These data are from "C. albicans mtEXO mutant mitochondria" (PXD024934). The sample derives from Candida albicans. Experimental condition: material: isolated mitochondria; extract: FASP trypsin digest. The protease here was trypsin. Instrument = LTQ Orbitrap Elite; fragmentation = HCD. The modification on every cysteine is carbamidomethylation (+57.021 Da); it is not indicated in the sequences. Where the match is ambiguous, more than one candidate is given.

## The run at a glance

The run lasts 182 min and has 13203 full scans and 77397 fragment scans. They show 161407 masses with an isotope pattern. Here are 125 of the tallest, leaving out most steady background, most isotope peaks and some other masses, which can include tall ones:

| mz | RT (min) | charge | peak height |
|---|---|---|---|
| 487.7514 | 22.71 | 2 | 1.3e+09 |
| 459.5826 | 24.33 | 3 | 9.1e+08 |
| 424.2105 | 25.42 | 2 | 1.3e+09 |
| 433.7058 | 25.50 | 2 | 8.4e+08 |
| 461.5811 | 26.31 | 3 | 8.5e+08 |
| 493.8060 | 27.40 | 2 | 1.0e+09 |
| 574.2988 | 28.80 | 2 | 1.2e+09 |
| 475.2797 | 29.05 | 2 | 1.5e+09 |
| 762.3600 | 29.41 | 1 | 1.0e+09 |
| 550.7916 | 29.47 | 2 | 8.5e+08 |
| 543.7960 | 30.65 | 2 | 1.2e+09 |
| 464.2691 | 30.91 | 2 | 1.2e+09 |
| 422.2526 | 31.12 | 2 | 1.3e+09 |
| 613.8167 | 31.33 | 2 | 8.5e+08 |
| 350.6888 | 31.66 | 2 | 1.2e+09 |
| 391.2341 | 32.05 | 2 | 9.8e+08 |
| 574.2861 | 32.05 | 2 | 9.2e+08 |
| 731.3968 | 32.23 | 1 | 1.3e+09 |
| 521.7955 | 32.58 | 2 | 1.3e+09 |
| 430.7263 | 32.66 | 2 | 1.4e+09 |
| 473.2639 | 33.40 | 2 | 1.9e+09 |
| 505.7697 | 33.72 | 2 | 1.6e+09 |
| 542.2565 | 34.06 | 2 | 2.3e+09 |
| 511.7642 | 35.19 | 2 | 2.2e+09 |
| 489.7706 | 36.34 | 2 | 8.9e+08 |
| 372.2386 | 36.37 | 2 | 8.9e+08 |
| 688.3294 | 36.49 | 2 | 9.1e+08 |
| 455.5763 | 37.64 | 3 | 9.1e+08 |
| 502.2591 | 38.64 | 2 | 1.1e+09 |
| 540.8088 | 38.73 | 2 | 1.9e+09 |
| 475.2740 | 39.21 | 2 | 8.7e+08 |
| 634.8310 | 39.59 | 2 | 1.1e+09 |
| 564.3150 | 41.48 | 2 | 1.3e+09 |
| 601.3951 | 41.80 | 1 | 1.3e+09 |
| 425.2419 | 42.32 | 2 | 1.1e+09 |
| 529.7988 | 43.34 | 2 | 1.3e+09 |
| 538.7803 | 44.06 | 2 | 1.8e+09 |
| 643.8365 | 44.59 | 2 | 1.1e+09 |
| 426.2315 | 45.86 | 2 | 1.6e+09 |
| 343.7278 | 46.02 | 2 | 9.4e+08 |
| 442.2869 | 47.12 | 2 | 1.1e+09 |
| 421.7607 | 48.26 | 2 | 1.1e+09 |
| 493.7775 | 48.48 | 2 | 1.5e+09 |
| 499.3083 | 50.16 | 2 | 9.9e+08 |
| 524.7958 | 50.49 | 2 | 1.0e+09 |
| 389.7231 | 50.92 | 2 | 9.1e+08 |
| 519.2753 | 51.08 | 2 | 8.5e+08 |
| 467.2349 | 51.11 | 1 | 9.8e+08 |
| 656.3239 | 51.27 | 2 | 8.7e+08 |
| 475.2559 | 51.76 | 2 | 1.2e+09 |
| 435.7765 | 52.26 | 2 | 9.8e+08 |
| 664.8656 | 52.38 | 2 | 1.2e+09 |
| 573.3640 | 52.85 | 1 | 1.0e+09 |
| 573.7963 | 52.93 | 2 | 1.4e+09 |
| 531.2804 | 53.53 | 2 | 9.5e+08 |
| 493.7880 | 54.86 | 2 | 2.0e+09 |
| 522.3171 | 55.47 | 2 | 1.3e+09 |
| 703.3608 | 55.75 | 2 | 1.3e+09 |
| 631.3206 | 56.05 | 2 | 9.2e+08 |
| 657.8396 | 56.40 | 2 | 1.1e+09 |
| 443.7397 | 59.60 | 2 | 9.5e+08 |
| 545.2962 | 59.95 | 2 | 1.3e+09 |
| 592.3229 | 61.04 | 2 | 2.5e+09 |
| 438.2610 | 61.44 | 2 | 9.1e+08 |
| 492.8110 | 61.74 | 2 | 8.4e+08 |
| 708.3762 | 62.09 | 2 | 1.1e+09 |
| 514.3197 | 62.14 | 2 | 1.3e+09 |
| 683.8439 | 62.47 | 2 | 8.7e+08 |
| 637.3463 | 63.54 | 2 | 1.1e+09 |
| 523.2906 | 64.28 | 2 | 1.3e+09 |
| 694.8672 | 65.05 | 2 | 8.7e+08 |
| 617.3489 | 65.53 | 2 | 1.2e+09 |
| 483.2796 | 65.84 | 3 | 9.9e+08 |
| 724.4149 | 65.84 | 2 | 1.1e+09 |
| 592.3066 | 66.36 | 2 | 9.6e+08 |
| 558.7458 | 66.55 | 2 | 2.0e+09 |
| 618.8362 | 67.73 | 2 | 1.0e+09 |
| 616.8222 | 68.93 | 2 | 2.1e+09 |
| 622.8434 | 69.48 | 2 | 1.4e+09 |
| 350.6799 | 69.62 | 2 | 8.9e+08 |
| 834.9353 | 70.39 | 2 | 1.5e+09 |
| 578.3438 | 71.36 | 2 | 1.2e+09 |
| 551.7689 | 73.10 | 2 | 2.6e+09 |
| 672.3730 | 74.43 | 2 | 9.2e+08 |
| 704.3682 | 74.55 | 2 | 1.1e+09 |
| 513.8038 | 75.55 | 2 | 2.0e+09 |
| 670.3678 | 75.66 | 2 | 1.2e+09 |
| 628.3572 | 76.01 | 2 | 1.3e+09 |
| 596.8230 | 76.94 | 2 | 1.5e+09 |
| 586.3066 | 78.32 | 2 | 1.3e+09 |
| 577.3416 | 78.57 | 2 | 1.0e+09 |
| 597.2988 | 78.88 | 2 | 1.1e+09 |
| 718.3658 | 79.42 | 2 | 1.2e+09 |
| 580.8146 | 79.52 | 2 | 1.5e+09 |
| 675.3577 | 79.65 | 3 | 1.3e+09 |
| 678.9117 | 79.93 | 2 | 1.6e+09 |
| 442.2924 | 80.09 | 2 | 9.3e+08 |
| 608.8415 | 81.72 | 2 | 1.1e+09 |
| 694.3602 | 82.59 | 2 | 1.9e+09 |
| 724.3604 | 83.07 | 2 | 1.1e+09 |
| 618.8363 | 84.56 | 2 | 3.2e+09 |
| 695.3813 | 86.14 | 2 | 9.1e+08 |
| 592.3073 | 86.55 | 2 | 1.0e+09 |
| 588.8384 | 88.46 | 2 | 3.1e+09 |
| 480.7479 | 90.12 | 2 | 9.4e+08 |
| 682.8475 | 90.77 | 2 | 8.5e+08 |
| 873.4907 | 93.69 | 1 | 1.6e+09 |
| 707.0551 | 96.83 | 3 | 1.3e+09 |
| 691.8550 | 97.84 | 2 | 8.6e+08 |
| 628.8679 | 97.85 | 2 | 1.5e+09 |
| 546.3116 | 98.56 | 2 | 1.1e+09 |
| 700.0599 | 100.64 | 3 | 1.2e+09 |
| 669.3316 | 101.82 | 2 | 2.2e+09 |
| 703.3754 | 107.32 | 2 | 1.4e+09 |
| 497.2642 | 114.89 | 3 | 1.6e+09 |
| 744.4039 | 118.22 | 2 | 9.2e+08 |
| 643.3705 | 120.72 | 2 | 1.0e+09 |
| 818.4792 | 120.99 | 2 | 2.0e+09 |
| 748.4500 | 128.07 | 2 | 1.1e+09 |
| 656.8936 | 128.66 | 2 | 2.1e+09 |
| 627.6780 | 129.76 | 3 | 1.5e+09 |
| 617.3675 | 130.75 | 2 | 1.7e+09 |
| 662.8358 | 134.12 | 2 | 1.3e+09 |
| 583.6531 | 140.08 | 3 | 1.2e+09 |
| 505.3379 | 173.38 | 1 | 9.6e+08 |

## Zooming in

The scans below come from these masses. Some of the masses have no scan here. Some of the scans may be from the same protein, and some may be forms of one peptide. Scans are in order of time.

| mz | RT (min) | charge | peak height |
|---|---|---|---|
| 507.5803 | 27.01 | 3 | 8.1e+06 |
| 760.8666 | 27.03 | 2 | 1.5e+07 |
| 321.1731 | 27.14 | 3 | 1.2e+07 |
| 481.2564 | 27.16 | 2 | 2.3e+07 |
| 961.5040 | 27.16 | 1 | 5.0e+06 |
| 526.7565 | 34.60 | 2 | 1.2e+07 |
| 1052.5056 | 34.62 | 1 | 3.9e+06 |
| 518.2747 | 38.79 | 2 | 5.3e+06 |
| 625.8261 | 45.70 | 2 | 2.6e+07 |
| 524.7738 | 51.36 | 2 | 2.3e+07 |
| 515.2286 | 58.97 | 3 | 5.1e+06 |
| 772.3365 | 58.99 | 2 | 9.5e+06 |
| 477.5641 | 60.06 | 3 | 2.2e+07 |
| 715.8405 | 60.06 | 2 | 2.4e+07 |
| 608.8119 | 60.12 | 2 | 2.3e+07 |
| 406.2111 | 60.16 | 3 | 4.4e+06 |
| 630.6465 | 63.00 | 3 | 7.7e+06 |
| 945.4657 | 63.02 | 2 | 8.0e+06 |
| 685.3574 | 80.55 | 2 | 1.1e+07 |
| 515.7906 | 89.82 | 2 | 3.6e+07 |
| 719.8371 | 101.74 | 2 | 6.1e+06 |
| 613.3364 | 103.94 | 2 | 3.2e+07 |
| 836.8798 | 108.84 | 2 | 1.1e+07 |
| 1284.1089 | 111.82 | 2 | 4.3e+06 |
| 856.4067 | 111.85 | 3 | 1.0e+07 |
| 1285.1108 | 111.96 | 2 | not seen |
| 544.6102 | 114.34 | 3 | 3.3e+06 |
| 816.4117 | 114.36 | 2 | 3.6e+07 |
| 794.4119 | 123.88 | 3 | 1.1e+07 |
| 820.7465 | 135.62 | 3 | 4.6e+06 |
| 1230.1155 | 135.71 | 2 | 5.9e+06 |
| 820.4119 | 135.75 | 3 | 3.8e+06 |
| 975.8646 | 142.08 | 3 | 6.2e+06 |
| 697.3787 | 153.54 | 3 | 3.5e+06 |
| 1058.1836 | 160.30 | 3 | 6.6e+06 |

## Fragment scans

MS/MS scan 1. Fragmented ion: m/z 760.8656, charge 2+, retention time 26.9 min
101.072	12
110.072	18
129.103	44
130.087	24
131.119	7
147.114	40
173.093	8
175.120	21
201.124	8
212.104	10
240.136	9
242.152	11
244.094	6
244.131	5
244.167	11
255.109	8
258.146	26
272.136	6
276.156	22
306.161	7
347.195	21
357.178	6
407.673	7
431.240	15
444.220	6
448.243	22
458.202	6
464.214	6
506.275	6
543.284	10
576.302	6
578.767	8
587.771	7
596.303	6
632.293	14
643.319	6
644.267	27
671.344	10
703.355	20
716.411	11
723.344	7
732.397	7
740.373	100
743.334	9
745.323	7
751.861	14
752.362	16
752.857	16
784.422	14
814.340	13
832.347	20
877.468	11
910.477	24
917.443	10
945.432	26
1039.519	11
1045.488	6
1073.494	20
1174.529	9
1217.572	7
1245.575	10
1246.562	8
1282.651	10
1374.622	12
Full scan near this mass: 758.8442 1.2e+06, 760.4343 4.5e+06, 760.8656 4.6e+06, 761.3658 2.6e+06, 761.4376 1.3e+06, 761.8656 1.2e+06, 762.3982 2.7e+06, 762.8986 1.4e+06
Interpretation: DRGEADTSLQTAEK
Match probability: 99%
Protein: Actin-related protein 3 (ARP3, Q59Z11)
Fragment annotation: 129.103 [y1-H2O+], 147.114 [y1+], 644.267 [b6+], 945.432 [b9+], 258.146 [y2-H2O+], 130.087 [y1-NH3+], 448.243 [y4+], 276.156 [y2+], 347.195 [y3+], 832.347 [b8+], 703.355 [y13++], 1073.494 [b10+], 752.857 [precursor-H2O++ 13C2], 752.362 [precursor-H2O++ 13C], 751.861 [precursor-H2O++], 814.340 [b8-H2O+], 1374.622 [b13+], 101.072 [Q immonium], 877.468 [y8+], 242.152 [LQ internal], 1245.575 [b12+], 917.443 [a9+], 1174.529 [b11+], 201.124 [SL internal], 578.767 [b11-H2O++], 255.109 [b2-NH3+], 173.093 [TA internal], 745.323 [b7+], 407.673 [b8-H2O++], 587.771 [b11++], 464.214 [b9-H2O++], 272.136 [b2+], 458.202 [b4+], 576.302 [y5+]

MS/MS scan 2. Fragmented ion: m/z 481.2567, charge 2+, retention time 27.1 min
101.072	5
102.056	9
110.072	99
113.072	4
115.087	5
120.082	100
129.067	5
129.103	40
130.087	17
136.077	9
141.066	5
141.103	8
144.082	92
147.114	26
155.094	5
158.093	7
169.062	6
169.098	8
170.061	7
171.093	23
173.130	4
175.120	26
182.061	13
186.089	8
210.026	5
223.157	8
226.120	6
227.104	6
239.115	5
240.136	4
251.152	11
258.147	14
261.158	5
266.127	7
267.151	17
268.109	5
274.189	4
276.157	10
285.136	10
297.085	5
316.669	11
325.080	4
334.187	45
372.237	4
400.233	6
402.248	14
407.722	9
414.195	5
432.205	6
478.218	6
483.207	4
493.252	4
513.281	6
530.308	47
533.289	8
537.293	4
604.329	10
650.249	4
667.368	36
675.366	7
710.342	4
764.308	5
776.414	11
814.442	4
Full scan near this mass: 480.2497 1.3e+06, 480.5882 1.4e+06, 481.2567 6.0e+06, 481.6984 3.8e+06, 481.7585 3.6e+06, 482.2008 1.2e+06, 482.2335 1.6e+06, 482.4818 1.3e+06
Interpretation: FFHQQVR
Match probability: 99%
Protein: Eukaryotic translation initiation factor 3 subunit B (PRT1, Q5AGV4)
Fragment annotation: 120.082 [F immonium], 110.072 [H immonium], 530.308 [y4+], 334.187 [y5++], 667.368 [y5+], 175.120 [y1+], 267.151 [a2+], 402.248 [y3+], 285.136 [FH internal], 407.722 [y6++], 266.127 [HQ internal], 158.093 [y1-NH3+], 513.281 [y4-NH3+], 432.205 [b3+], 101.072 [Q immonium], 414.195 [b3-H2O+], 274.189 [y2+], 814.442 [y6+], 493.252 [HQQV internal]

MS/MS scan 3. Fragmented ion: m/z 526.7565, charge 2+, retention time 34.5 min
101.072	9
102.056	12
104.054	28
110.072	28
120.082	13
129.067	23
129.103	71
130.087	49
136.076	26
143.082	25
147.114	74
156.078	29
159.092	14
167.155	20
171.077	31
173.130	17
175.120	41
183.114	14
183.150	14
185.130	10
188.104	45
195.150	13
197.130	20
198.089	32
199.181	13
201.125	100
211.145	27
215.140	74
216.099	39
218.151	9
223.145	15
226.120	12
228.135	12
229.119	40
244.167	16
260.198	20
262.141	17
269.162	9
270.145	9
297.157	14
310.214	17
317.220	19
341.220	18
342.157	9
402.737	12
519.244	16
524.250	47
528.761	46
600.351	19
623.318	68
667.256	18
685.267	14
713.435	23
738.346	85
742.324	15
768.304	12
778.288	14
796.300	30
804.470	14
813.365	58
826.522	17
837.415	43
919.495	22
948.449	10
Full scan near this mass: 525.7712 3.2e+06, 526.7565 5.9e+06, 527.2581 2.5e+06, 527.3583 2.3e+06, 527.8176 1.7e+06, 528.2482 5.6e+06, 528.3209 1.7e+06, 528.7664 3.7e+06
Interpretation: NTVDVGYER
Match probability: 99%
Protein: Actin-related protein 3 (ARP3, Q59Z11)
Fragment annotation: 738.346 [y6+], 623.318 [y5+], 524.250 [y4+], 188.104 [a2+], 837.415 [y7+], 175.120 [y1+], 216.099 [b2+], 198.089 [b2-H2O+], 136.076 [Y immonium], 297.157 [b3-H2O+], 102.056 [E immonium]

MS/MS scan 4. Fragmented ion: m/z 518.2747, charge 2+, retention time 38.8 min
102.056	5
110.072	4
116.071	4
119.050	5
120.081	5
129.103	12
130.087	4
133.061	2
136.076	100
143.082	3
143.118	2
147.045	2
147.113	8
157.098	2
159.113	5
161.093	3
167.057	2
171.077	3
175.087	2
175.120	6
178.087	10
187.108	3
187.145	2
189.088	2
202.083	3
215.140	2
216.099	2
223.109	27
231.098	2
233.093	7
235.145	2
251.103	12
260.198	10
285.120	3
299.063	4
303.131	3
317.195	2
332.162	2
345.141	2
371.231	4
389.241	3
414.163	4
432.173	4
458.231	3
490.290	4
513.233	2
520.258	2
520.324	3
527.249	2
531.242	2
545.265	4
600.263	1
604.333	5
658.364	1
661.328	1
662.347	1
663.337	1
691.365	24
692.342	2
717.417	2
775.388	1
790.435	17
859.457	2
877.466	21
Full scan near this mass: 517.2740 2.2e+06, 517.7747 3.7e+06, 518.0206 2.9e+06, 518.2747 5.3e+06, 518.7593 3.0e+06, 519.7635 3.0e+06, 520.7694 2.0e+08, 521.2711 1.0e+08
Interpretation: STESADLAIK picked at isotope +1
Match probability: 65%
Protein: Eukaryotic translation initiation factor 3 subunit B (PRT1, Q5AGV4), if the peptide is right
Fragment annotation: 129.103 [y1-H2O+], 260.198 [y2+], 147.113 [y1+], 102.056 [E immonium], 130.087 [y1-NH3+], 161.093 [a2+], 171.077 [b2-H2O+], 189.088 [b2+], 717.417 [y7+]

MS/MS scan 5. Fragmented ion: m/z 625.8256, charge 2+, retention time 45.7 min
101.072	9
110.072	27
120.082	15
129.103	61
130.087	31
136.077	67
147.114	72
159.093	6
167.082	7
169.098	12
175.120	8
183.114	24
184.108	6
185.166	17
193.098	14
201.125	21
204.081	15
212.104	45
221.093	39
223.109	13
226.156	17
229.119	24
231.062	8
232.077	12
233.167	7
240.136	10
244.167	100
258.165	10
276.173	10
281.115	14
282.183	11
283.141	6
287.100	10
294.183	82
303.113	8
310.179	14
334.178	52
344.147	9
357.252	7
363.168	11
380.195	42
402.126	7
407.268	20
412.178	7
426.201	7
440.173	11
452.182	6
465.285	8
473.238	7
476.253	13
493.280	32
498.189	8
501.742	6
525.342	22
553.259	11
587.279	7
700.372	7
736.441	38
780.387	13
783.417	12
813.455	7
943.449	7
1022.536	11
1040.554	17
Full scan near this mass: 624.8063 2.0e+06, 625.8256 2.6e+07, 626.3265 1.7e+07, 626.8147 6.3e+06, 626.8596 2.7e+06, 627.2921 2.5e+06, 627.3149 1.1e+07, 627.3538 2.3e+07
Interpretation: LDDGNPNPAIPK
Match probability: 99%
Protein: Eukaryotic translation initiation factor 3 subunit B (PRT1, Q5AGV4)
Fragment annotation: 244.167 [y2+], 147.114 [y1+], 129.103 [y1-H2O+], 380.195 [PNPA internal], 736.441 [y7+], 493.280 [PNPAI internal], 130.087 [y1-NH3+], 229.119 [b2+], 525.342 [y5+], 201.125 [a2+], 226.156 [y2-H2O+], 1022.536 [y10+], 282.183 [PAI internal], 287.100 [DGN internal], 344.147 [b3+], 498.189 [b5-NH3+], 402.126 [DDGN internal], 357.252 [y3+], 283.141 [NPA internal]

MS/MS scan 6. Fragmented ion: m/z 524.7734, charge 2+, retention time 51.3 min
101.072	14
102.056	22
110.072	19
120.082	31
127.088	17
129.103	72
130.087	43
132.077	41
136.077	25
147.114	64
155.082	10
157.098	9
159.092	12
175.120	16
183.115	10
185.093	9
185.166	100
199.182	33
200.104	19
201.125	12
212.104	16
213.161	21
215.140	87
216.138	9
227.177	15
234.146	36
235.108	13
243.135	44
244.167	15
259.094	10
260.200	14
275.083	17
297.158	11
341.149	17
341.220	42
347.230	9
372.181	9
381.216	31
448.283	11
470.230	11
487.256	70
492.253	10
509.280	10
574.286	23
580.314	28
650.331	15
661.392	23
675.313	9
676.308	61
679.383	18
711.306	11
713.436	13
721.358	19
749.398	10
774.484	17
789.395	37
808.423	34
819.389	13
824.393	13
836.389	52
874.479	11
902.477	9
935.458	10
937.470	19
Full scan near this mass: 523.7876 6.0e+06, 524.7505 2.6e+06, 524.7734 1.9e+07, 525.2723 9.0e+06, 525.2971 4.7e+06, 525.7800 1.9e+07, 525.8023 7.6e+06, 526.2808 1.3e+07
Interpretation: LVDFSPNEK
Match probability: 99%
Protein: Eukaryotic translation initiation factor 3 subunit B (PRT1, Q5AGV4)
Fragment annotation: 185.166 [a2+], 129.103 [y1-H2O+], 487.256 [y4+], 147.114 [y1+], 836.389 [y7+], 130.087 [y1-NH3+], 120.082 [F immonium], 574.286 [y5+], 102.056 [E immonium], 213.161 [b2+], 721.358 [y6+], 341.149 [PNE internal], 470.230 [y4-NH3+], 935.458 [y8+]

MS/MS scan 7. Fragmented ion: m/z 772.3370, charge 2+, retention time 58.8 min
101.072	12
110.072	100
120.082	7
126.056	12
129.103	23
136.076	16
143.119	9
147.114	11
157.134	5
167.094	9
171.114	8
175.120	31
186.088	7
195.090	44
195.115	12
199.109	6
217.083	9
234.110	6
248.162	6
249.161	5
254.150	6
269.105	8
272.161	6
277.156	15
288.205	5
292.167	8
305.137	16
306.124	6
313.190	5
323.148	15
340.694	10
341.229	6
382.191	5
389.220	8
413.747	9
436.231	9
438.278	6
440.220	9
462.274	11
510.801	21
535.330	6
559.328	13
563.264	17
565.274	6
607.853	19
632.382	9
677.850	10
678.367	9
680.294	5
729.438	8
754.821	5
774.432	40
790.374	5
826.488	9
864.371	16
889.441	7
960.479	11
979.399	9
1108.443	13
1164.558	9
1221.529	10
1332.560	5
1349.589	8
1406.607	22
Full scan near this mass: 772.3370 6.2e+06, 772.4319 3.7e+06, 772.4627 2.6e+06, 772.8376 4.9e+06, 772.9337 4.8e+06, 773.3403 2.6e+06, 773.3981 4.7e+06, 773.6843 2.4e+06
Interpretation: HGQIEDWDQMER
Match probability: 99%
Protein: Actin-related protein 3 (ARP3, Q59Z11)
Fragment annotation: 110.072 [H immonium], 195.090 [b2+], 175.120 [y1+], 1406.607 [y11+], 563.264 [y4+], 305.137 [b3-H2O+], 864.371 [y6+], 323.148 [b3+], 1108.443 [y8+], 101.072 [Q immonium], 1221.529 [y9+], 979.399 [y7+], 167.094 [a2+], 436.231 [b4+], 1349.589 [y10+], 186.088 [GQ internal], 306.124 [b3-NH3+], 565.274 [b5+], 1332.560 [y10-NH3+]

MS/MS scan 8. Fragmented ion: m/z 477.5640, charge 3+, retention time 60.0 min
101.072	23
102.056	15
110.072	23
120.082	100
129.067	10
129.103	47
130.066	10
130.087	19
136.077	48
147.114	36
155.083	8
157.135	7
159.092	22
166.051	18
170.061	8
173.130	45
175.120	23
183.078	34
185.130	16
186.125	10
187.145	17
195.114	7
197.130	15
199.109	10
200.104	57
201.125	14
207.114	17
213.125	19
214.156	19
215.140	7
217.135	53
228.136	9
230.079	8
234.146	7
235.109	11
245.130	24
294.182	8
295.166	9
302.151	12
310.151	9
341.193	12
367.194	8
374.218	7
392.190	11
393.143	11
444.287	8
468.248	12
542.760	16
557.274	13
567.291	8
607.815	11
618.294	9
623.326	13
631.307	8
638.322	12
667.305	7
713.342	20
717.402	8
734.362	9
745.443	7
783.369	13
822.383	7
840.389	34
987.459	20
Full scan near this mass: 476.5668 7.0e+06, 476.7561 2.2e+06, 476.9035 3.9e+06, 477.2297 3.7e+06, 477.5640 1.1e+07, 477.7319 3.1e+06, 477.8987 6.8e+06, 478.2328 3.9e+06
Interpretation: AQFPFGPESEGHK
Match probability: 99%
Protein: Eukaryotic translation initiation factor 3 subunit B (PRT1, Q5AGV4)
Fragment annotation: 120.082 [F immonium], 200.104 [b2+], 129.103 [y1-H2O+], 147.114 [y1+], 840.389 [y8+], 183.078 [b2-NH3+], 110.072 [H immonium], 101.072 [Q immonium], 987.459 [y9+], 130.087 [y1-NH3+], 542.760 [y10++], 102.056 [E immonium], 557.274 [y5+], 783.369 [y7+], 341.193 [y3+], 302.151 [PFG internal], 392.190 [y7++], 822.383 [y8-H2O+]

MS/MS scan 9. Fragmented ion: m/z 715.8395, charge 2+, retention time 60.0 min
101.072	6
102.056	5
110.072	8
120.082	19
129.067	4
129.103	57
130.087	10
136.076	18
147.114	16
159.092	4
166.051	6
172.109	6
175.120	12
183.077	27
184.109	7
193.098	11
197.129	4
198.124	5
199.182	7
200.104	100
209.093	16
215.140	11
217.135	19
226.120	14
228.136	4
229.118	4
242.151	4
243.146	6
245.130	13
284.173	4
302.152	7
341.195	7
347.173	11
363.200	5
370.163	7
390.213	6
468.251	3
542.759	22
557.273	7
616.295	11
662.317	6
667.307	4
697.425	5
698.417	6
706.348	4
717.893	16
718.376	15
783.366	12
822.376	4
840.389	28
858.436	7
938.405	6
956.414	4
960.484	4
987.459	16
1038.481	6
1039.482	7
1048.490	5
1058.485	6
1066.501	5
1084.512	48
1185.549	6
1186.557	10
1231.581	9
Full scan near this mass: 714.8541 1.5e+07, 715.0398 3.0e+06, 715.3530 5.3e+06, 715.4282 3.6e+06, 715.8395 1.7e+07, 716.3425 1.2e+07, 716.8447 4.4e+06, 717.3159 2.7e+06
Same neutral mass as scan 8, in a different charge state and at about the same time. The peaks in common include that scan's b2+, y1+, y3+, y5+, y7+, y8+, y9+ and y10++.
Interpretation: AQFPFGPESEGHK
Match probability: 99%
Protein: Eukaryotic translation initiation factor 3 subunit B (PRT1, Q5AGV4)
Fragment annotation: 200.104 [b2+], 129.103 [y1-H2O+], 1084.512 [y10+], 840.389 [y8+], 183.077 [b2-NH3+], 542.759 [y10++], 120.082 [F immonium], 217.135 [FP-CO internal], 147.114 [y1+], 987.459 [y9+], 245.130 [FP internal], 783.366 [y7+], 616.295 [y11++], 347.173 [b3+], 130.087 [y1-NH3+], 1231.581 [y11+], 110.072 [H immonium], 557.273 [y5+], 341.195 [y3+], 302.152 [PFG internal], 101.072 [Q immonium], 172.109 [a2+], 102.056 [E immonium], 1066.501 [y10-H2O+], 284.173 [y2+], 822.376 [y8-H2O+]

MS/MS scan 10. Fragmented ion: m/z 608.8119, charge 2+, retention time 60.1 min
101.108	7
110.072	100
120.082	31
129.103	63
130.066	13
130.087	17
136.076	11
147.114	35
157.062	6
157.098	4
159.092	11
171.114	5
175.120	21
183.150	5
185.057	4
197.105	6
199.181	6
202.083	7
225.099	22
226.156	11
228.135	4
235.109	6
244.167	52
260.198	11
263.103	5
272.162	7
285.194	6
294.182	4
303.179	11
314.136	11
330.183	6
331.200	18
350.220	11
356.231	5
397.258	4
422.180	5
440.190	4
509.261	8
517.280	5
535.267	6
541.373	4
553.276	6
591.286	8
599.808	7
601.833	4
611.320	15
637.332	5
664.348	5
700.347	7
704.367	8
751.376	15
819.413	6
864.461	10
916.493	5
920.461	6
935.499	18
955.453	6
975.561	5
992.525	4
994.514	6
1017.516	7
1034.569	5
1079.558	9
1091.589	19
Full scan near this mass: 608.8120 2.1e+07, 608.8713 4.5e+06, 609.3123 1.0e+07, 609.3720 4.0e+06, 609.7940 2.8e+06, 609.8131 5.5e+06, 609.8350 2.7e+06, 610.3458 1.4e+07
Interpretation: HSNTIFWSPK
Match probability: 99%
Protein: Eukaryotic translation initiation factor 3 subunit B (PRT1, Q5AGV4)
Fragment annotation: 110.072 [H immonium], 129.103 [y1-H2O+], 244.167 [y2+], 147.114 [y1+], 120.082 [F immonium], 225.099 [b2+], 331.200 [y3+], 130.087 [y1-NH3+], 159.092 [W immonium], 226.156 [y2-H2O+], 1079.558 [y9+], 202.083 [SN internal], 599.808 [precursor-H2O++], 700.347 [b6+], 101.108 [K immonium], 553.276 [b5+], 955.453 [b8-H2O+], 197.105 [a2+], 535.267 [b5-H2O+], 517.280 [y4+], 664.348 [y5+], 422.180 [b4-H2O+], 440.190 [b4+], 992.525 [y8+]

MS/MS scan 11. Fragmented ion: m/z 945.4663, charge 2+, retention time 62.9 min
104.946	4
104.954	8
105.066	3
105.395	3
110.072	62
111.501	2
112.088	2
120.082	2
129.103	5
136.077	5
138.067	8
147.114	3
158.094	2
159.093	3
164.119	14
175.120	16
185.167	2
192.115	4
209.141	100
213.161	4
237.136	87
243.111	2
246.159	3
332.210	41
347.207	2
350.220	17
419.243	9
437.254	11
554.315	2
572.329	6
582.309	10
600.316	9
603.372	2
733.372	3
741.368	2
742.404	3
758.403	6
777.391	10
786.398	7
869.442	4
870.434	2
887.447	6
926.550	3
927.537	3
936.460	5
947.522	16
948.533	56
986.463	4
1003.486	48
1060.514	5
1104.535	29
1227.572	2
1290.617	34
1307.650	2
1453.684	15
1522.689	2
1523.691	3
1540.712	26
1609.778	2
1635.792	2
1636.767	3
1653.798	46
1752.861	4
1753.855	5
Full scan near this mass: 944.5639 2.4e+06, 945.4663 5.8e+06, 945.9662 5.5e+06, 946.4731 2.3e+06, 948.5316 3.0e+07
Interpretation: HVLSYWTPESTNQTAR
Match probability: 99%
Protein: Eukaryotic translation initiation factor 3 subunit B (PRT1, Q5AGV4)
Fragment annotation: 209.141 [a2+], 237.136 [b2+], 110.072 [H immonium], 1003.486 [y9+], 1653.798 [y14+], 332.210 [b3-H2O+], 1290.617 [y11+], 1104.535 [y10+], 1540.712 [y13+], 350.220 [b3+], 175.120 [y1+], 1453.684 [y12+], 437.254 [b4+], 582.309 [b5-H2O+], 777.391 [y7+], 419.243 [b4-H2O+], 600.316 [b5+], 786.398 [b6+], 887.447 [b7+], 758.403 [a6+], 1753.855 [y15+ 13C], 136.077 [Y immonium], 936.460 [precursor-H2O++], 213.161 [VL internal], 1752.861 [y15+], 986.463 [y9-NH3+], 869.442 [b7-H2O+], 1636.767 [y14-NH3+], 246.159 [y2+], 159.093 [W immonium], 1523.691 [y13-NH3+], 158.094 [y1-NH3+], 112.088 [R-NH3 immonium], 1522.689 [y13-H2O+], 243.111 [NQ internal], 347.207 [y3+], 1635.792 [y14-H2O+], 185.167 [VL-CO internal]

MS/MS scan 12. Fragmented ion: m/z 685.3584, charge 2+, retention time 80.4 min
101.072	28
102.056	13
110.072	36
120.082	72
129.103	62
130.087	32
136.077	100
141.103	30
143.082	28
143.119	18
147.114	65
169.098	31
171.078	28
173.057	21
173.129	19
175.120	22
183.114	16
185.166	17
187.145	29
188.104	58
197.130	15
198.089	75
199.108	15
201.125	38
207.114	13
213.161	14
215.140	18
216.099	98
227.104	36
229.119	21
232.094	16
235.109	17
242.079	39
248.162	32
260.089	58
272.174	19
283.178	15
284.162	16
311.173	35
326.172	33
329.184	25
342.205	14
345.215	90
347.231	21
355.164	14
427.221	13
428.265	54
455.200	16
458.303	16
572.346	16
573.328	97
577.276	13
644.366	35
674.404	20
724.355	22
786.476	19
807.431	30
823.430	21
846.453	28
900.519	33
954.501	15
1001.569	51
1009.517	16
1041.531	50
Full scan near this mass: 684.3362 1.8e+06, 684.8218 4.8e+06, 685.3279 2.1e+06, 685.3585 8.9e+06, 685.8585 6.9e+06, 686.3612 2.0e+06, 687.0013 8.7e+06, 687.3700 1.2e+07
Interpretation: NTISFYAPEVTK
Match probability: 99%
Protein: Eukaryotic translation initiation factor 3 subunit B (PRT1, Q5AGV4)
Fragment annotation: 136.077 [Y immonium], 216.099 [b2+], 573.328 [y5+], 198.089 [b2-H2O+], 120.082 [F immonium], 147.114 [y1+], 129.103 [y1-H2O+], 188.104 [a2+], 1041.531 [y9+], 201.125 [IS internal], 227.104 [PE internal], 311.173 [b3-H2O+], 644.366 [y6+], 326.172 [PEV internal], 130.087 [y1-NH3+], 248.162 [y2+], 169.098 [AP internal], 141.103 [AP-CO internal], 807.431 [y7+], 187.145 [TI-CO internal], 329.184 [b3+], 229.119 [EV internal], 347.231 [y3+], 173.129 [IS-CO internal], 215.140 [TI internal], 235.109 [SF internal], 183.114 [IS-H2O internal], 197.130 [TI-H2O internal], 199.108 [PE-CO internal], 954.501 [y8+], 207.114 [SF-CO internal], 427.221 [PEVT internal], 102.056 [E immonium]

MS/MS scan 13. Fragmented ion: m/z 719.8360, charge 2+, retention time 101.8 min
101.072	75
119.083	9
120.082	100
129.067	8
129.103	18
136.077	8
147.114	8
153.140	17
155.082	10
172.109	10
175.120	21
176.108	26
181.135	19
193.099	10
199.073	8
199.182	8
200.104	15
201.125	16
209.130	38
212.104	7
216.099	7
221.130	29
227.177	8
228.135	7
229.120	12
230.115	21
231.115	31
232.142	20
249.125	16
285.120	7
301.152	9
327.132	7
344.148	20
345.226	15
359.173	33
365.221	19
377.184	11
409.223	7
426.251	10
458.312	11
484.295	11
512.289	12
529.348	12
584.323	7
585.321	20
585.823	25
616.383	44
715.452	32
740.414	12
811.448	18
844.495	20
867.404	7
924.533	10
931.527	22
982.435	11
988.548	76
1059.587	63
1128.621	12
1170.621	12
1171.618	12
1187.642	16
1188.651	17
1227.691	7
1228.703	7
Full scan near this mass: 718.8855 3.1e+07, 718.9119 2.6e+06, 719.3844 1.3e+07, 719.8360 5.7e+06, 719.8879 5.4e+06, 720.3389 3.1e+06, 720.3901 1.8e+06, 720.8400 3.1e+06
Interpretation: LDDIDFSDLEEK
Match probability: 90%
Protein: Eukaryotic translation initiation factor 3 subunit B (PRT1, Q5AGV4)
Fragment annotation: 120.082 [F immonium], 344.148 [b3+], 129.103 [y1-H2O+], 201.125 [a2+], 229.120 [b2+], 982.435 [y8+], 147.114 [y1+]

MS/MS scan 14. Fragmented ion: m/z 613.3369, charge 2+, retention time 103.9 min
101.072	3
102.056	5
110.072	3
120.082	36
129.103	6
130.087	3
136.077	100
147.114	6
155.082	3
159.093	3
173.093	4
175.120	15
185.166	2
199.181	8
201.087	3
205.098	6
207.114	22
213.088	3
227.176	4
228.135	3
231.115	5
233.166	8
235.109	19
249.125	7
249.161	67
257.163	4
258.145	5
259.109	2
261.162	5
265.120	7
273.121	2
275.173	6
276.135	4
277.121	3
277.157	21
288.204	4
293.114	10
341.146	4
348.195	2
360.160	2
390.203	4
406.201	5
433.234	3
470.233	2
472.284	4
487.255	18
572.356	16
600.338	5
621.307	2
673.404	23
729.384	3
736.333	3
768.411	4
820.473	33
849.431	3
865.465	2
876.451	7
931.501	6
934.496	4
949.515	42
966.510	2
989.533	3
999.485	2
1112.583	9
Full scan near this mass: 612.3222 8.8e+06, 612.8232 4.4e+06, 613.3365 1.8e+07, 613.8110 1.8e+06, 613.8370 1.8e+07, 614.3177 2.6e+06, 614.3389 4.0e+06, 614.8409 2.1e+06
Interpretation: LYEFTGNLLR
Match probability: 99%
Protein: Eukaryotic translation initiation factor 3 subunit B (PRT1, Q5AGV4)
Fragment annotation: 136.077 [Y immonium], 249.161 [a2+], 949.515 [y8+], 120.082 [F immonium], 820.473 [y7+], 673.404 [y6+], 277.157 [b2+], 572.356 [y5+], 175.120 [y1+], 293.114 [YE internal], 1112.583 [y9+], 199.181 [LL-CO internal], 265.120 [YE-CO internal], 249.125 [FT internal], 931.501 [y8-H2O+], 102.056 [E immonium], 406.201 [b3+], 231.115 [FT-H2O internal], 288.204 [y2+], 227.176 [LL internal], 277.121 [EF internal], 228.135 [NL internal], 273.121 [TGN internal], 259.109 [EF-H2O internal]
Likely interfering peptide: AYLFELPDQK [z=2] - 147.114 [y1+], 235.109 [b2+], 275.173 [y2+], 348.195 [b3+], 390.203 [y3+], 487.255 [y4+], 600.338 [y5+], 729.384 [y6+], 876.451 [y7+], 989.533 [y8+]

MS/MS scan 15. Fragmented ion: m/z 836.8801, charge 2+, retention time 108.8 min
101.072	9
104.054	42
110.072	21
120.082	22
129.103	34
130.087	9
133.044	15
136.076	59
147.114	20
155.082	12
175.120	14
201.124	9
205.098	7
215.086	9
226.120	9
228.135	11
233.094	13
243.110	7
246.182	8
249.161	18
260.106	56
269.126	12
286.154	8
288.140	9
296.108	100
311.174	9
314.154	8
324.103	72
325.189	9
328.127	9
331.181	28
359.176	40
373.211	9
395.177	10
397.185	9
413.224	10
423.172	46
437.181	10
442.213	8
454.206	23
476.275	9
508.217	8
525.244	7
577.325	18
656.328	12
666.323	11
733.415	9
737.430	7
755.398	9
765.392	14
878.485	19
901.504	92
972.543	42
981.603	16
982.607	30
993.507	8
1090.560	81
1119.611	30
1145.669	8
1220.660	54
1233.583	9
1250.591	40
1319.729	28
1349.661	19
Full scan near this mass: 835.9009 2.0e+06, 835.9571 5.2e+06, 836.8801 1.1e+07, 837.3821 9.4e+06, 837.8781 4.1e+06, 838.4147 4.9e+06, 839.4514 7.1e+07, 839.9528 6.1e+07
Interpretation: CYVCPDIVQEFSR
Match probability: 99%
Protein: Actin-related protein 3 (ARP3, Q59Z11)
Fragment annotation: 296.108 [a2+], 1090.560 [y9+], 324.103 [b2+], 136.076 [Y immonium], 423.172 [b3+], 1250.591 [y10+], 120.082 [F immonium], 1349.661 [y11+], 878.485 [y7+], 133.044 [a1+], 175.120 [y1+], 765.392 [y6+], 666.323 [y5+], 395.177 [a3+], 101.072 [Q immonium], 993.507 [y8+]

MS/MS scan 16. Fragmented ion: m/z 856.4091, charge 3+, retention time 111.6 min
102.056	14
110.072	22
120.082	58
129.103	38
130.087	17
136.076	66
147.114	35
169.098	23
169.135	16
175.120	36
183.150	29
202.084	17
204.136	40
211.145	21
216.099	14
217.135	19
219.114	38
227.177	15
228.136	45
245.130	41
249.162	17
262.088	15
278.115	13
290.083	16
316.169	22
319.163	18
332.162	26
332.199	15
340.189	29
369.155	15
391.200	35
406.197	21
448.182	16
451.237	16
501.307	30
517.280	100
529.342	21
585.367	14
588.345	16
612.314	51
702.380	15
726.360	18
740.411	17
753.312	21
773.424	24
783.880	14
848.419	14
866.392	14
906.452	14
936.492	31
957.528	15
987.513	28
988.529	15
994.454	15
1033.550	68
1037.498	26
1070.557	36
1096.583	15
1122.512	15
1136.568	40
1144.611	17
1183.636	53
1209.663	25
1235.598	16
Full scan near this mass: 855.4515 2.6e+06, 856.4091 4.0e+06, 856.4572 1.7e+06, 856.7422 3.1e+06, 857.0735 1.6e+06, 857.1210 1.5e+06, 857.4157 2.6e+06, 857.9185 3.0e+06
Interpretation: CEPEDHYFLLTEPPLNPPENR
Match probability: 90%
Protein: Actin-related protein 3 (ARP3, Q59Z11)
Fragment annotation: 517.280 [y9++], 1033.550 [y9+], 136.076 [Y immonium], 120.082 [F immonium], 612.314 [y5+], 175.120 [y1+], 936.492 [y8+], 110.072 [H immonium], 726.360 [y6+], 290.083 [b2+], 262.088 [a2+], 102.056 [E immonium]

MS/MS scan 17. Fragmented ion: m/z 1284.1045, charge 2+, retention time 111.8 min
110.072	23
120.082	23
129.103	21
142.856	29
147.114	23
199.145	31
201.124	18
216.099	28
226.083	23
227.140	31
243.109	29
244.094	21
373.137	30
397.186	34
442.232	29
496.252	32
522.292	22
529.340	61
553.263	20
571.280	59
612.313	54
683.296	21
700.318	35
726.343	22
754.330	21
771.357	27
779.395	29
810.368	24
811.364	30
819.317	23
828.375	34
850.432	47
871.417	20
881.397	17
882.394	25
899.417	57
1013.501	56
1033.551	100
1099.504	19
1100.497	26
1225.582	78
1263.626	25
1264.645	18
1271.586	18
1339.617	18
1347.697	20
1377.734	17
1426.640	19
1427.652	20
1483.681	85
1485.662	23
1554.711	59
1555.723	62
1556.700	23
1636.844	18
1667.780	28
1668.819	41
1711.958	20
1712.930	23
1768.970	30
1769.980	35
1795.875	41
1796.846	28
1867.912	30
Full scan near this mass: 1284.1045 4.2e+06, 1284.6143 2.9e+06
Interpretation: CEPEDHYFLLTEPPLNPPENR
Match probability: 90%
Protein: Actin-related protein 3 (ARP3, Q59Z11)
Fragment annotation: 1033.551 [y9+], 612.313 [y5+], 1263.626 [y11+], 110.072 [H immonium], 120.082 [F immonium], 726.343 [y6+], 1636.844 [y14+]

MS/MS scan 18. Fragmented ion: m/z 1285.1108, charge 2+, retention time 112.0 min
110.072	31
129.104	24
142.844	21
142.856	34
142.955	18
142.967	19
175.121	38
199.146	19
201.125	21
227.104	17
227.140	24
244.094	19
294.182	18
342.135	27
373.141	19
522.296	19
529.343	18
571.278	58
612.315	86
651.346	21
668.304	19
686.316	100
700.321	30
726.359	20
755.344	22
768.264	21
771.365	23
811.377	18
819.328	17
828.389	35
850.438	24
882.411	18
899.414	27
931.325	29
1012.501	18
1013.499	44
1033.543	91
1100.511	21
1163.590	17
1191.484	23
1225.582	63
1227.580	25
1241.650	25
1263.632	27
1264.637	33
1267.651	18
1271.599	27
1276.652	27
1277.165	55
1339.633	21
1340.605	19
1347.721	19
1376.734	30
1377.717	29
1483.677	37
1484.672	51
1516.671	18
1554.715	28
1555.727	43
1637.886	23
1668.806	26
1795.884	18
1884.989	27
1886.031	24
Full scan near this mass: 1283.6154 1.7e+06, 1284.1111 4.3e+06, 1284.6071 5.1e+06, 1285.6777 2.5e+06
Interpretation: CEPEDHYFLLTEPPLNPPENR picked at isotope +2
Match probability: 90%
Protein: Actin-related protein 3 (ARP3, Q59Z11)
Fragment annotation: 1033.543 [y9+], 612.315 [y5+], 175.121 [y1+], 1264.637 [y11+ 13C], 110.072 [H immonium], 1376.734 [y12+], 931.325 [b7+], 1263.632 [y11+], 1191.484 [b9+], 768.264 [b6+], 726.359 [y6+], 1516.671 [b12-H2O+]

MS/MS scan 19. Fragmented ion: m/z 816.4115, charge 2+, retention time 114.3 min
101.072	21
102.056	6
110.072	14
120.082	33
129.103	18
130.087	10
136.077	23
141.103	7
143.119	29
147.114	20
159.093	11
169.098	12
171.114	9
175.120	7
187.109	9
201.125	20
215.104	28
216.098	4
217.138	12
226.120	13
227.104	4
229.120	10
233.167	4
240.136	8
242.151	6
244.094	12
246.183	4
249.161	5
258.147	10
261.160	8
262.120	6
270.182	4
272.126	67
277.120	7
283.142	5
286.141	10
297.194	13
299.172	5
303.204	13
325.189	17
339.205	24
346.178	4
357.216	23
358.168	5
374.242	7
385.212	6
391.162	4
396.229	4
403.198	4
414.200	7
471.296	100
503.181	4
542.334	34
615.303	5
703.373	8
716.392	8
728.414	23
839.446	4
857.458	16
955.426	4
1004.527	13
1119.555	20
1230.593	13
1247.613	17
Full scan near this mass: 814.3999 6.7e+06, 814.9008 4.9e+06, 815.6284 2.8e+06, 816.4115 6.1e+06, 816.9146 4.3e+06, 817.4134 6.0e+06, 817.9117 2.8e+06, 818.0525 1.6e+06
Interpretation: VDGIQDFEWAPAGVK
Match probability: 99%
Protein: Eukaryotic translation initiation factor 3 subunit B (PRT1, Q5AGV4)
Fragment annotation: 471.296 [y5+], 272.126 [b3+], 542.334 [y6+], 120.082 [F immonium], 143.119 [GI-CO internal], 215.104 [b2+], 357.216 [y4-NH3+], 728.414 [y7+], 101.072 [Q immonium], 1119.555 [y10+], 147.114 [y1+], 129.103 [y1-H2O+], 1247.613 [y11+], 325.189 [PAGV internal], 857.458 [y8+], 226.120 [PAG internal], 303.204 [y3+], 1004.527 [y9+], 1230.593 [y11-NH3+], 244.094 [QD internal], 169.098 [AP internal], 159.093 [W immonium], 286.141 [DGI internal], 130.087 [y1-NH3+], 171.114 [GI internal], 187.109 [a2+], 240.136 [APA internal], 414.200 [DGIQ internal], 374.242 [y4+], 277.120 [FE internal], 141.103 [AP-CO internal], 385.212 [b4+], 102.056 [E immonium], 242.151 [IQ internal], 615.303 [y11-H2O++], 299.172 [GIQ internal], 839.446 [y8-H2O+], 391.162 [QDF internal], 216.098 [QD-CO internal], 246.183 [y2+]

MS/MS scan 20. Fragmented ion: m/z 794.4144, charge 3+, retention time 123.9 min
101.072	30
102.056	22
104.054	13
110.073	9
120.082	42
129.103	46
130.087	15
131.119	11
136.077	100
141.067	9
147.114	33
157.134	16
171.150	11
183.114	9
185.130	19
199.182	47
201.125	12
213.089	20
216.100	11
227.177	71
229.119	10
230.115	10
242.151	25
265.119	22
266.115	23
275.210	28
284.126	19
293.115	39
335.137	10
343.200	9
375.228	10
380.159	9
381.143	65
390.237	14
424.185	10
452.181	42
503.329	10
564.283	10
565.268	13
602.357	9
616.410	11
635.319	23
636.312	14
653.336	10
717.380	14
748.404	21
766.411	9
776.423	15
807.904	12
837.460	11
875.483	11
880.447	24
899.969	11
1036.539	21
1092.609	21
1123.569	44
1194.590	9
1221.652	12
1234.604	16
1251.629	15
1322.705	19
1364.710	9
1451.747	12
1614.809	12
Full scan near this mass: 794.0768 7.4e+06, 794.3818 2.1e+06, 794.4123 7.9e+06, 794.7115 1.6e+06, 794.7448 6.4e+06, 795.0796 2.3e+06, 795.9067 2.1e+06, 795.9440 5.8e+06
Interpretation: QGPDALAIYETESNFQLLDKK picked at isotope +1
Match probability: 99%
Protein: Eukaryotic translation initiation factor 3 subunit B (PRT1, Q5AGV4)
Fragment annotation: 136.077 [Y immonium], 227.177 [LL internal], 381.143 [b4-NH3+], 199.182 [LL-CO internal], 129.103 [y1-H2O+], 452.181 [b5-NH3+], 120.082 [F immonium], 293.115 [YE internal], 147.114 [y1+], 101.072 [a1+], 275.210 [y2+], 242.151 [QL internal], 635.319 [b7-H2O+], 266.115 [b3-NH3+], 102.056 [E immonium], 265.119 [YE-CO internal], 1092.609 [y9+], 748.404 [b8-H2O+], 213.089 [PD internal], 185.130 [AL internal], 1322.705 [y11+], 284.126 [PDA internal], 157.134 [AL-CO internal], 130.087 [y1-NH3+], 390.237 [y3+], 565.268 [b6-NH3+], 1614.809 [y13+], 1221.652 [y10+], 807.904 [y13++], 201.125 [LD-CO internal], 1451.747 [y12+], 899.969 [y15++], 616.410 [y5+], 653.336 [b7+], 564.283 [b6-H2O+], 229.119 [LD internal], 766.411 [b8+], 380.159 [b4-H2O+]

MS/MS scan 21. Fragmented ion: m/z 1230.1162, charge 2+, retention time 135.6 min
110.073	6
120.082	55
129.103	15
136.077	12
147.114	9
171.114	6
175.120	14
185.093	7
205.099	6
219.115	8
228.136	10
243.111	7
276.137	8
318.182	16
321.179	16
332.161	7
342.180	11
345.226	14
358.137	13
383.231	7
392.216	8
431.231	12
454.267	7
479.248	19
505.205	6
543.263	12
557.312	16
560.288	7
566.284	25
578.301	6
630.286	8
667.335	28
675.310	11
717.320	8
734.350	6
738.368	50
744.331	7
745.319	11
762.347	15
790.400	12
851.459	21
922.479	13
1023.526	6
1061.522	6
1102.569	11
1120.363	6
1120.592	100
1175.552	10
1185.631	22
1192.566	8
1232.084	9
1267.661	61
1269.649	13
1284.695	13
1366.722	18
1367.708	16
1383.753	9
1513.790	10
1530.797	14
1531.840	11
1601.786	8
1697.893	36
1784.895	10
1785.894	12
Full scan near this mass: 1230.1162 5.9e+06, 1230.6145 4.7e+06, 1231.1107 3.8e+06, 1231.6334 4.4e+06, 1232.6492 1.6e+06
Interpretation: LGFAGNDSPSFVFPTAIATSSASSK
Match probability: 99%
Protein: Actin-related protein 3 (ARP3, Q59Z11)
Fragment annotation: 1120.592 [y12+], 1267.661 [y13+], 120.082 [F immonium], 738.368 [y8+], 1697.893 [y17+], 667.335 [y7+], 566.284 [y6+], 851.459 [y9+], 479.248 [y5+], 1366.722 [y14+], 318.182 [b3+], 321.179 [y3+], 762.347 [b8+], 129.103 [y1-H2O+], 358.137 [AGND internal], 922.479 [y10+], 1785.894 [y18+ 13C], 431.231 [PSFV internal], 543.263 [b6-NH3+], 1102.569 [y12-H2O+], 745.319 [b8-NH3+], 675.310 [b7+], 1175.552 [b12-NH3+], 1784.895 [y18+], 1513.790 [y15+], 147.114 [y1+], 392.216 [y4+], 1192.566 [b12+], 276.137 [GFA internal], 219.115 [FA internal], 185.093 [SP internal], 332.161 [PSF internal], 243.111 [AGN internal], 383.231 [PTAI internal], 560.288 [b6+], 454.267 [PTAIA internal], 744.331 [b8-H2O+], 205.099 [GF internal], 1023.526 [y11+], 734.350 [a8+], 578.301 [PSFVF internal], 171.114 [b2+]

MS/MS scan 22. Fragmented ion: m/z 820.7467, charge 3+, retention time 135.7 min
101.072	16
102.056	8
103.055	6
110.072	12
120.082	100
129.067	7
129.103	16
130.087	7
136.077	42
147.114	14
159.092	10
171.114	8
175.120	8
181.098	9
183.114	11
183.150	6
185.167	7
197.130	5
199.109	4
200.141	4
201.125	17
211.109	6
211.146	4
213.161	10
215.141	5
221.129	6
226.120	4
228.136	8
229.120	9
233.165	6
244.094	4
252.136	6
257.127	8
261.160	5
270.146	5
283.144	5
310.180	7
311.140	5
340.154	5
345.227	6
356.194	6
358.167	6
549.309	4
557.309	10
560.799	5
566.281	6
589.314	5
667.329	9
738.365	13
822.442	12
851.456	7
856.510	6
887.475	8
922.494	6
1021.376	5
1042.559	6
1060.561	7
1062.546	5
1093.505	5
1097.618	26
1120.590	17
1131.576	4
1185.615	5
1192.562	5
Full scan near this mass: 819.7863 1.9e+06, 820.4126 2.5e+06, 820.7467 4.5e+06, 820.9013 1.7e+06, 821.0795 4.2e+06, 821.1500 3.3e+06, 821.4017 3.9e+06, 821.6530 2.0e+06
Interpretation: LGFAGNDSPSFVFPTAIATSSASSK picked at isotope +1
Match probability: 90%
Protein: Actin-related protein 3 (ARP3, Q59Z11)
Fragment annotation: 120.082 [F immonium], 1120.590 [y12+], 129.103 [y1-H2O+], 147.114 [y1+], 738.365 [y8+], 667.329 [y7+], 171.114 [b2+], 130.087 [y1-NH3+], 851.456 [y9+], 252.136 [PTA-H2O internal], 922.494 [y10+], 566.281 [y6+], 1093.505 [b11+], 1192.562 [b12+], 270.146 [PTA internal], 560.799 [y12++]

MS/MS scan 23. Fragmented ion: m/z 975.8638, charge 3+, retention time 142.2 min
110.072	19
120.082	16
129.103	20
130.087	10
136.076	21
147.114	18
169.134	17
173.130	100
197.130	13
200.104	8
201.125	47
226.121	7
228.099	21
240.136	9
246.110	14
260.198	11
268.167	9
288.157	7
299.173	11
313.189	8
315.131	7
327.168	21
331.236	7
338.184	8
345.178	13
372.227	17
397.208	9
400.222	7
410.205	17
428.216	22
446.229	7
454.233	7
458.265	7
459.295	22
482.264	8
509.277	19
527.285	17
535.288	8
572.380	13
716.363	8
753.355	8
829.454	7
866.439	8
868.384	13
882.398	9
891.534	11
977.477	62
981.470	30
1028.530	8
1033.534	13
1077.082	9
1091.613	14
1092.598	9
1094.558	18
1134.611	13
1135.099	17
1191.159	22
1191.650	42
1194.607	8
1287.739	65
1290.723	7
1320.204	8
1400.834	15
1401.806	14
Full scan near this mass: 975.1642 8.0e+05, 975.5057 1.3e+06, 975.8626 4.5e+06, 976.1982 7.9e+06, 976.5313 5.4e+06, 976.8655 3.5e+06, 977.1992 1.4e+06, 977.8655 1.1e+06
Interpretation: SLSGTVIDSGDGVTHVIPVAEGYVIGAAIK
Match probability: 99%
Protein: Actin-related protein 3 (ARP3, Q59Z11)
Fragment annotation: 173.130 [a2+], 1287.739 [y13+], 201.125 [b2+], 1191.650 [y24++ 13C], 428.216 [b5-H2O+], 459.295 [y5+], 1191.159 [y24++], 327.168 [b4-H2O+], 136.076 [Y immonium], 228.099 [SGT-H2O internal], 129.103 [y1-H2O+], 110.072 [H immonium], 147.114 [y1+], 527.285 [b6-H2O+], 169.134 [PV-CO internal], 1400.834 [y14+], 1091.613 [y11+], 246.110 [SGT internal], 197.130 [PV internal], 1134.611 [y23++], 572.380 [y6+], 345.178 [b4+], 260.198 [y2+], 891.534 [y9+], 130.087 [y1-NH3+], 397.208 [PVAE internal], 1077.082 [y22++], 268.167 [PVA internal], 338.184 [VTH internal], 313.189 [IGAA internal], 200.104 [GAA internal], 446.229 [b5+], 454.233 [PVAEG internal], 331.236 [y3+], 288.157 [b3+]

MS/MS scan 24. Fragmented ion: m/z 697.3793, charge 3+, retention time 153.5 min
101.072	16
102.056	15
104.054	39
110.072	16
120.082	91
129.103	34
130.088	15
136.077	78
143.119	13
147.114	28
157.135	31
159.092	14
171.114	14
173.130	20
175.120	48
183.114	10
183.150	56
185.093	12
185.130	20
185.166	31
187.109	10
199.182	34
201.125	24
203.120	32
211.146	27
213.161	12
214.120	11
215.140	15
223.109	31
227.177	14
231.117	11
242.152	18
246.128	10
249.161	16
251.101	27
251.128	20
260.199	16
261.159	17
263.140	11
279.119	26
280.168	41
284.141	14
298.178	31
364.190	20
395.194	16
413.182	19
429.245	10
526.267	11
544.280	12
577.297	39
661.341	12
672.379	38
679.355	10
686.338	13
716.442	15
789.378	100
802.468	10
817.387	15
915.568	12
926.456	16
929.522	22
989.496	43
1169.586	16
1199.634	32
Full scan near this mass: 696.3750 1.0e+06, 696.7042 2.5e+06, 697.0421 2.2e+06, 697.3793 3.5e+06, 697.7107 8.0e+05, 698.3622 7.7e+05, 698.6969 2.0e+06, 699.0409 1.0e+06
Interpretation: FMVTLSPIPISLPDSTVDR picked at isotope +2
Match probability: 90%
Protein: Eukaryotic translation initiation factor 3 subunit B (PRT1, Q5AGV4)
Fragment annotation: 789.378 [y7+], 120.082 [F immonium], 175.120 [y1+], 989.496 [y9+], 280.168 [LSP-H2O internal], 104.054 [M immonium], 577.297 [y5+], 1199.634 [y11+], 298.178 [LSP internal], 279.119 [b2+], 395.194 [y7++], 661.341 [b6-H2O+], 679.355 [b6+]

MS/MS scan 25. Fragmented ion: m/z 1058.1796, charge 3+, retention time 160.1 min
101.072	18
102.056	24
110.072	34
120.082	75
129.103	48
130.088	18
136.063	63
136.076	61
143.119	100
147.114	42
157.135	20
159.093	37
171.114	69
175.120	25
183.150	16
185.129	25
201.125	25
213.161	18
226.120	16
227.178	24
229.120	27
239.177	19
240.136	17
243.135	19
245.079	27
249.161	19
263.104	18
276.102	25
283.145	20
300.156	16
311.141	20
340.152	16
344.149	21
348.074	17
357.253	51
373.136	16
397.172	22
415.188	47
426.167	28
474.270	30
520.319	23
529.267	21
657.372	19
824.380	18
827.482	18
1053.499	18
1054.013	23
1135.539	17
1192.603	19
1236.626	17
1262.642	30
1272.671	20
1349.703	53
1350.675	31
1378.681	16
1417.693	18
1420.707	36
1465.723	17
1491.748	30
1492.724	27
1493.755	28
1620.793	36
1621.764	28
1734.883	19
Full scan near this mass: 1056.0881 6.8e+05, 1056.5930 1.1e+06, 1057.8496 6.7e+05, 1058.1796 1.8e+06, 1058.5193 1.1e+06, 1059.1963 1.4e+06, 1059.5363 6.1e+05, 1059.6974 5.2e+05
Interpretation: GLEDLDFYIGDEALEAASGSQYGLHYPIK picked at isotope +1
Match probability: 80%
Protein: Actin-related protein 3 (ARP3, Q59Z11), if the peptide is right
Fragment annotation: 143.119 [a2+], 120.082 [F immonium], 171.114 [b2+], 136.076 [Y immonium], 1349.703 [y12+], 357.253 [y3+], 129.103 [y1-H2O+], 415.188 [b4+], 147.114 [y1+], 1620.793 [y15+], 1420.707 [y13+], 110.072 [H immonium], 1491.748 [y14+], 1262.642 [y11+], 426.167 [DFY internal], 245.079 [ED internal], 229.120 [DL internal], 1492.724 [y27-NH3++], 185.129 [AL internal], 201.125 [DL-CO internal], 102.056 [E immonium], 520.319 [y4+], 397.172 [b4-H2O+], 344.149 [DLD internal], 157.135 [AL-CO internal], 311.141 [FY internal], 283.145 [FY-CO internal], 243.135 [LE internal], 657.372 [y5+], 827.482 [y7+], 130.088 [y1-NH3+], 263.104 [DF internal], 1053.499 [y20++], 101.072 [Q immonium], 373.136 [GDEA internal], 300.156 [b3+]

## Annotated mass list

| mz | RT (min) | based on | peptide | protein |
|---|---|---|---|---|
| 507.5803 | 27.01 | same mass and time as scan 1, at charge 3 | DRGEADTSLQTAEK | ARP3 |
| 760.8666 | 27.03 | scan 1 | DRGEADTSLQTAEK | ARP3 |
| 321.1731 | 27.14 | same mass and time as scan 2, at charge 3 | FFHQQVR | PRT1 |
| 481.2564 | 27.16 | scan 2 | FFHQQVR | PRT1 |
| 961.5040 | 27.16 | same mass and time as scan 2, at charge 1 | FFHQQVR | PRT1 |
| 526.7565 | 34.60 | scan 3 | NTVDVGYER | ARP3 |
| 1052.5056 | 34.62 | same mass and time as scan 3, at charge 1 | NTVDVGYER | ARP3 |
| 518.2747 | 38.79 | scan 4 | STESADLAIK picked at isotope +1 (uncertain) | PRT1, if the peptide is right |
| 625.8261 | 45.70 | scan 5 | LDDGNPNPAIPK | PRT1 |
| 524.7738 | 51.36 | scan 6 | LVDFSPNEK | PRT1 |
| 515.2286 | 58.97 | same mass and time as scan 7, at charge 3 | HGQIEDWDQMER | ARP3 |
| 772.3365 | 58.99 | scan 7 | HGQIEDWDQMER | ARP3 |
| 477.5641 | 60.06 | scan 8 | AQFPFGPESEGHK | PRT1 |
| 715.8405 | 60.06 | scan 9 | AQFPFGPESEGHK | PRT1 |
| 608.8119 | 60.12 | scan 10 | HSNTIFWSPK | PRT1 |
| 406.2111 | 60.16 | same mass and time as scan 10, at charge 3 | HSNTIFWSPK | PRT1 |
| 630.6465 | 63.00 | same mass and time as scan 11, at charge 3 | HVLSYWTPESTNQTAR | PRT1 |
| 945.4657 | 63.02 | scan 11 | HVLSYWTPESTNQTAR | PRT1 |
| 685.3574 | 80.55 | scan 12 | NTISFYAPEVTK | PRT1 |
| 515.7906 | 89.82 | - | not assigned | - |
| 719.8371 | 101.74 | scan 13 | LDDIDFSDLEEK | PRT1 |
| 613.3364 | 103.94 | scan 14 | LYEFTGNLLR | PRT1 |
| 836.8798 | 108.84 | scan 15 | CYVCPDIVQEFSR | ARP3 |
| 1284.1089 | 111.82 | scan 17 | CEPEDHYFLLTEPPLNPPENR | ARP3 |
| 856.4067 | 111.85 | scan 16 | CEPEDHYFLLTEPPLNPPENR | ARP3 |
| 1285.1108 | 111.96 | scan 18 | CEPEDHYFLLTEPPLNPPENR picked at isotope +2 | ARP3 |
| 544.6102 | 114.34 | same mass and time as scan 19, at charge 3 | VDGIQDFEWAPAGVK | PRT1 |
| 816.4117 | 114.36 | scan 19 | VDGIQDFEWAPAGVK | PRT1 |
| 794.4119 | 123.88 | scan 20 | QGPDALAIYETESNFQLLDKK picked at isotope +1 | PRT1 |
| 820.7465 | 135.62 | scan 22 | LGFAGNDSPSFVFPTAIATSSASSK picked at isotope +1 | ARP3 |
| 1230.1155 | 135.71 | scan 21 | LGFAGNDSPSFVFPTAIATSSASSK | ARP3 |
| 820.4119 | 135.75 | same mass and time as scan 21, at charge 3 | LGFAGNDSPSFVFPTAIATSSASSK | ARP3 |
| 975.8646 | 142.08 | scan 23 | SLSGTVIDSGDGVTHVIPVAEGYVIGAAIK | ARP3 |
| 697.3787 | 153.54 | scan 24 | FMVTLSPIPISLPDSTVDR picked at isotope +2 | PRT1 |
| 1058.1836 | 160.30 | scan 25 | GLEDLDFYIGDEALEAASGSQYGLHYPIK picked at isotope +1 (uncertain) | ARP3, if the peptide is right |

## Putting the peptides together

- Scans 1, 3, 7, 15, 16, 17, 18, 21, 22 and 23: 7 peptides of Actin-related protein 3 (ARP3, Q59Z11). These scans cover residues 19-43, 87-98, 110-130, 169-198, 217-230, 236-248 and 271-279 of its 419 residues. Scan 25 may belong here too.
- Scans 2, 5, 6, 8, 9, 10, 11, 12, 13, 14, 19, 20 and 24: 12 peptides of Eukaryotic translation initiation factor 3 subunit B (PRT1, Q5AGV4). These scans cover residues 17-28, 230-277, 321-341, 345-359, 370-385, 476-499, 541-550 and 626-635 of its 739 residues. Scan 4 may belong here too.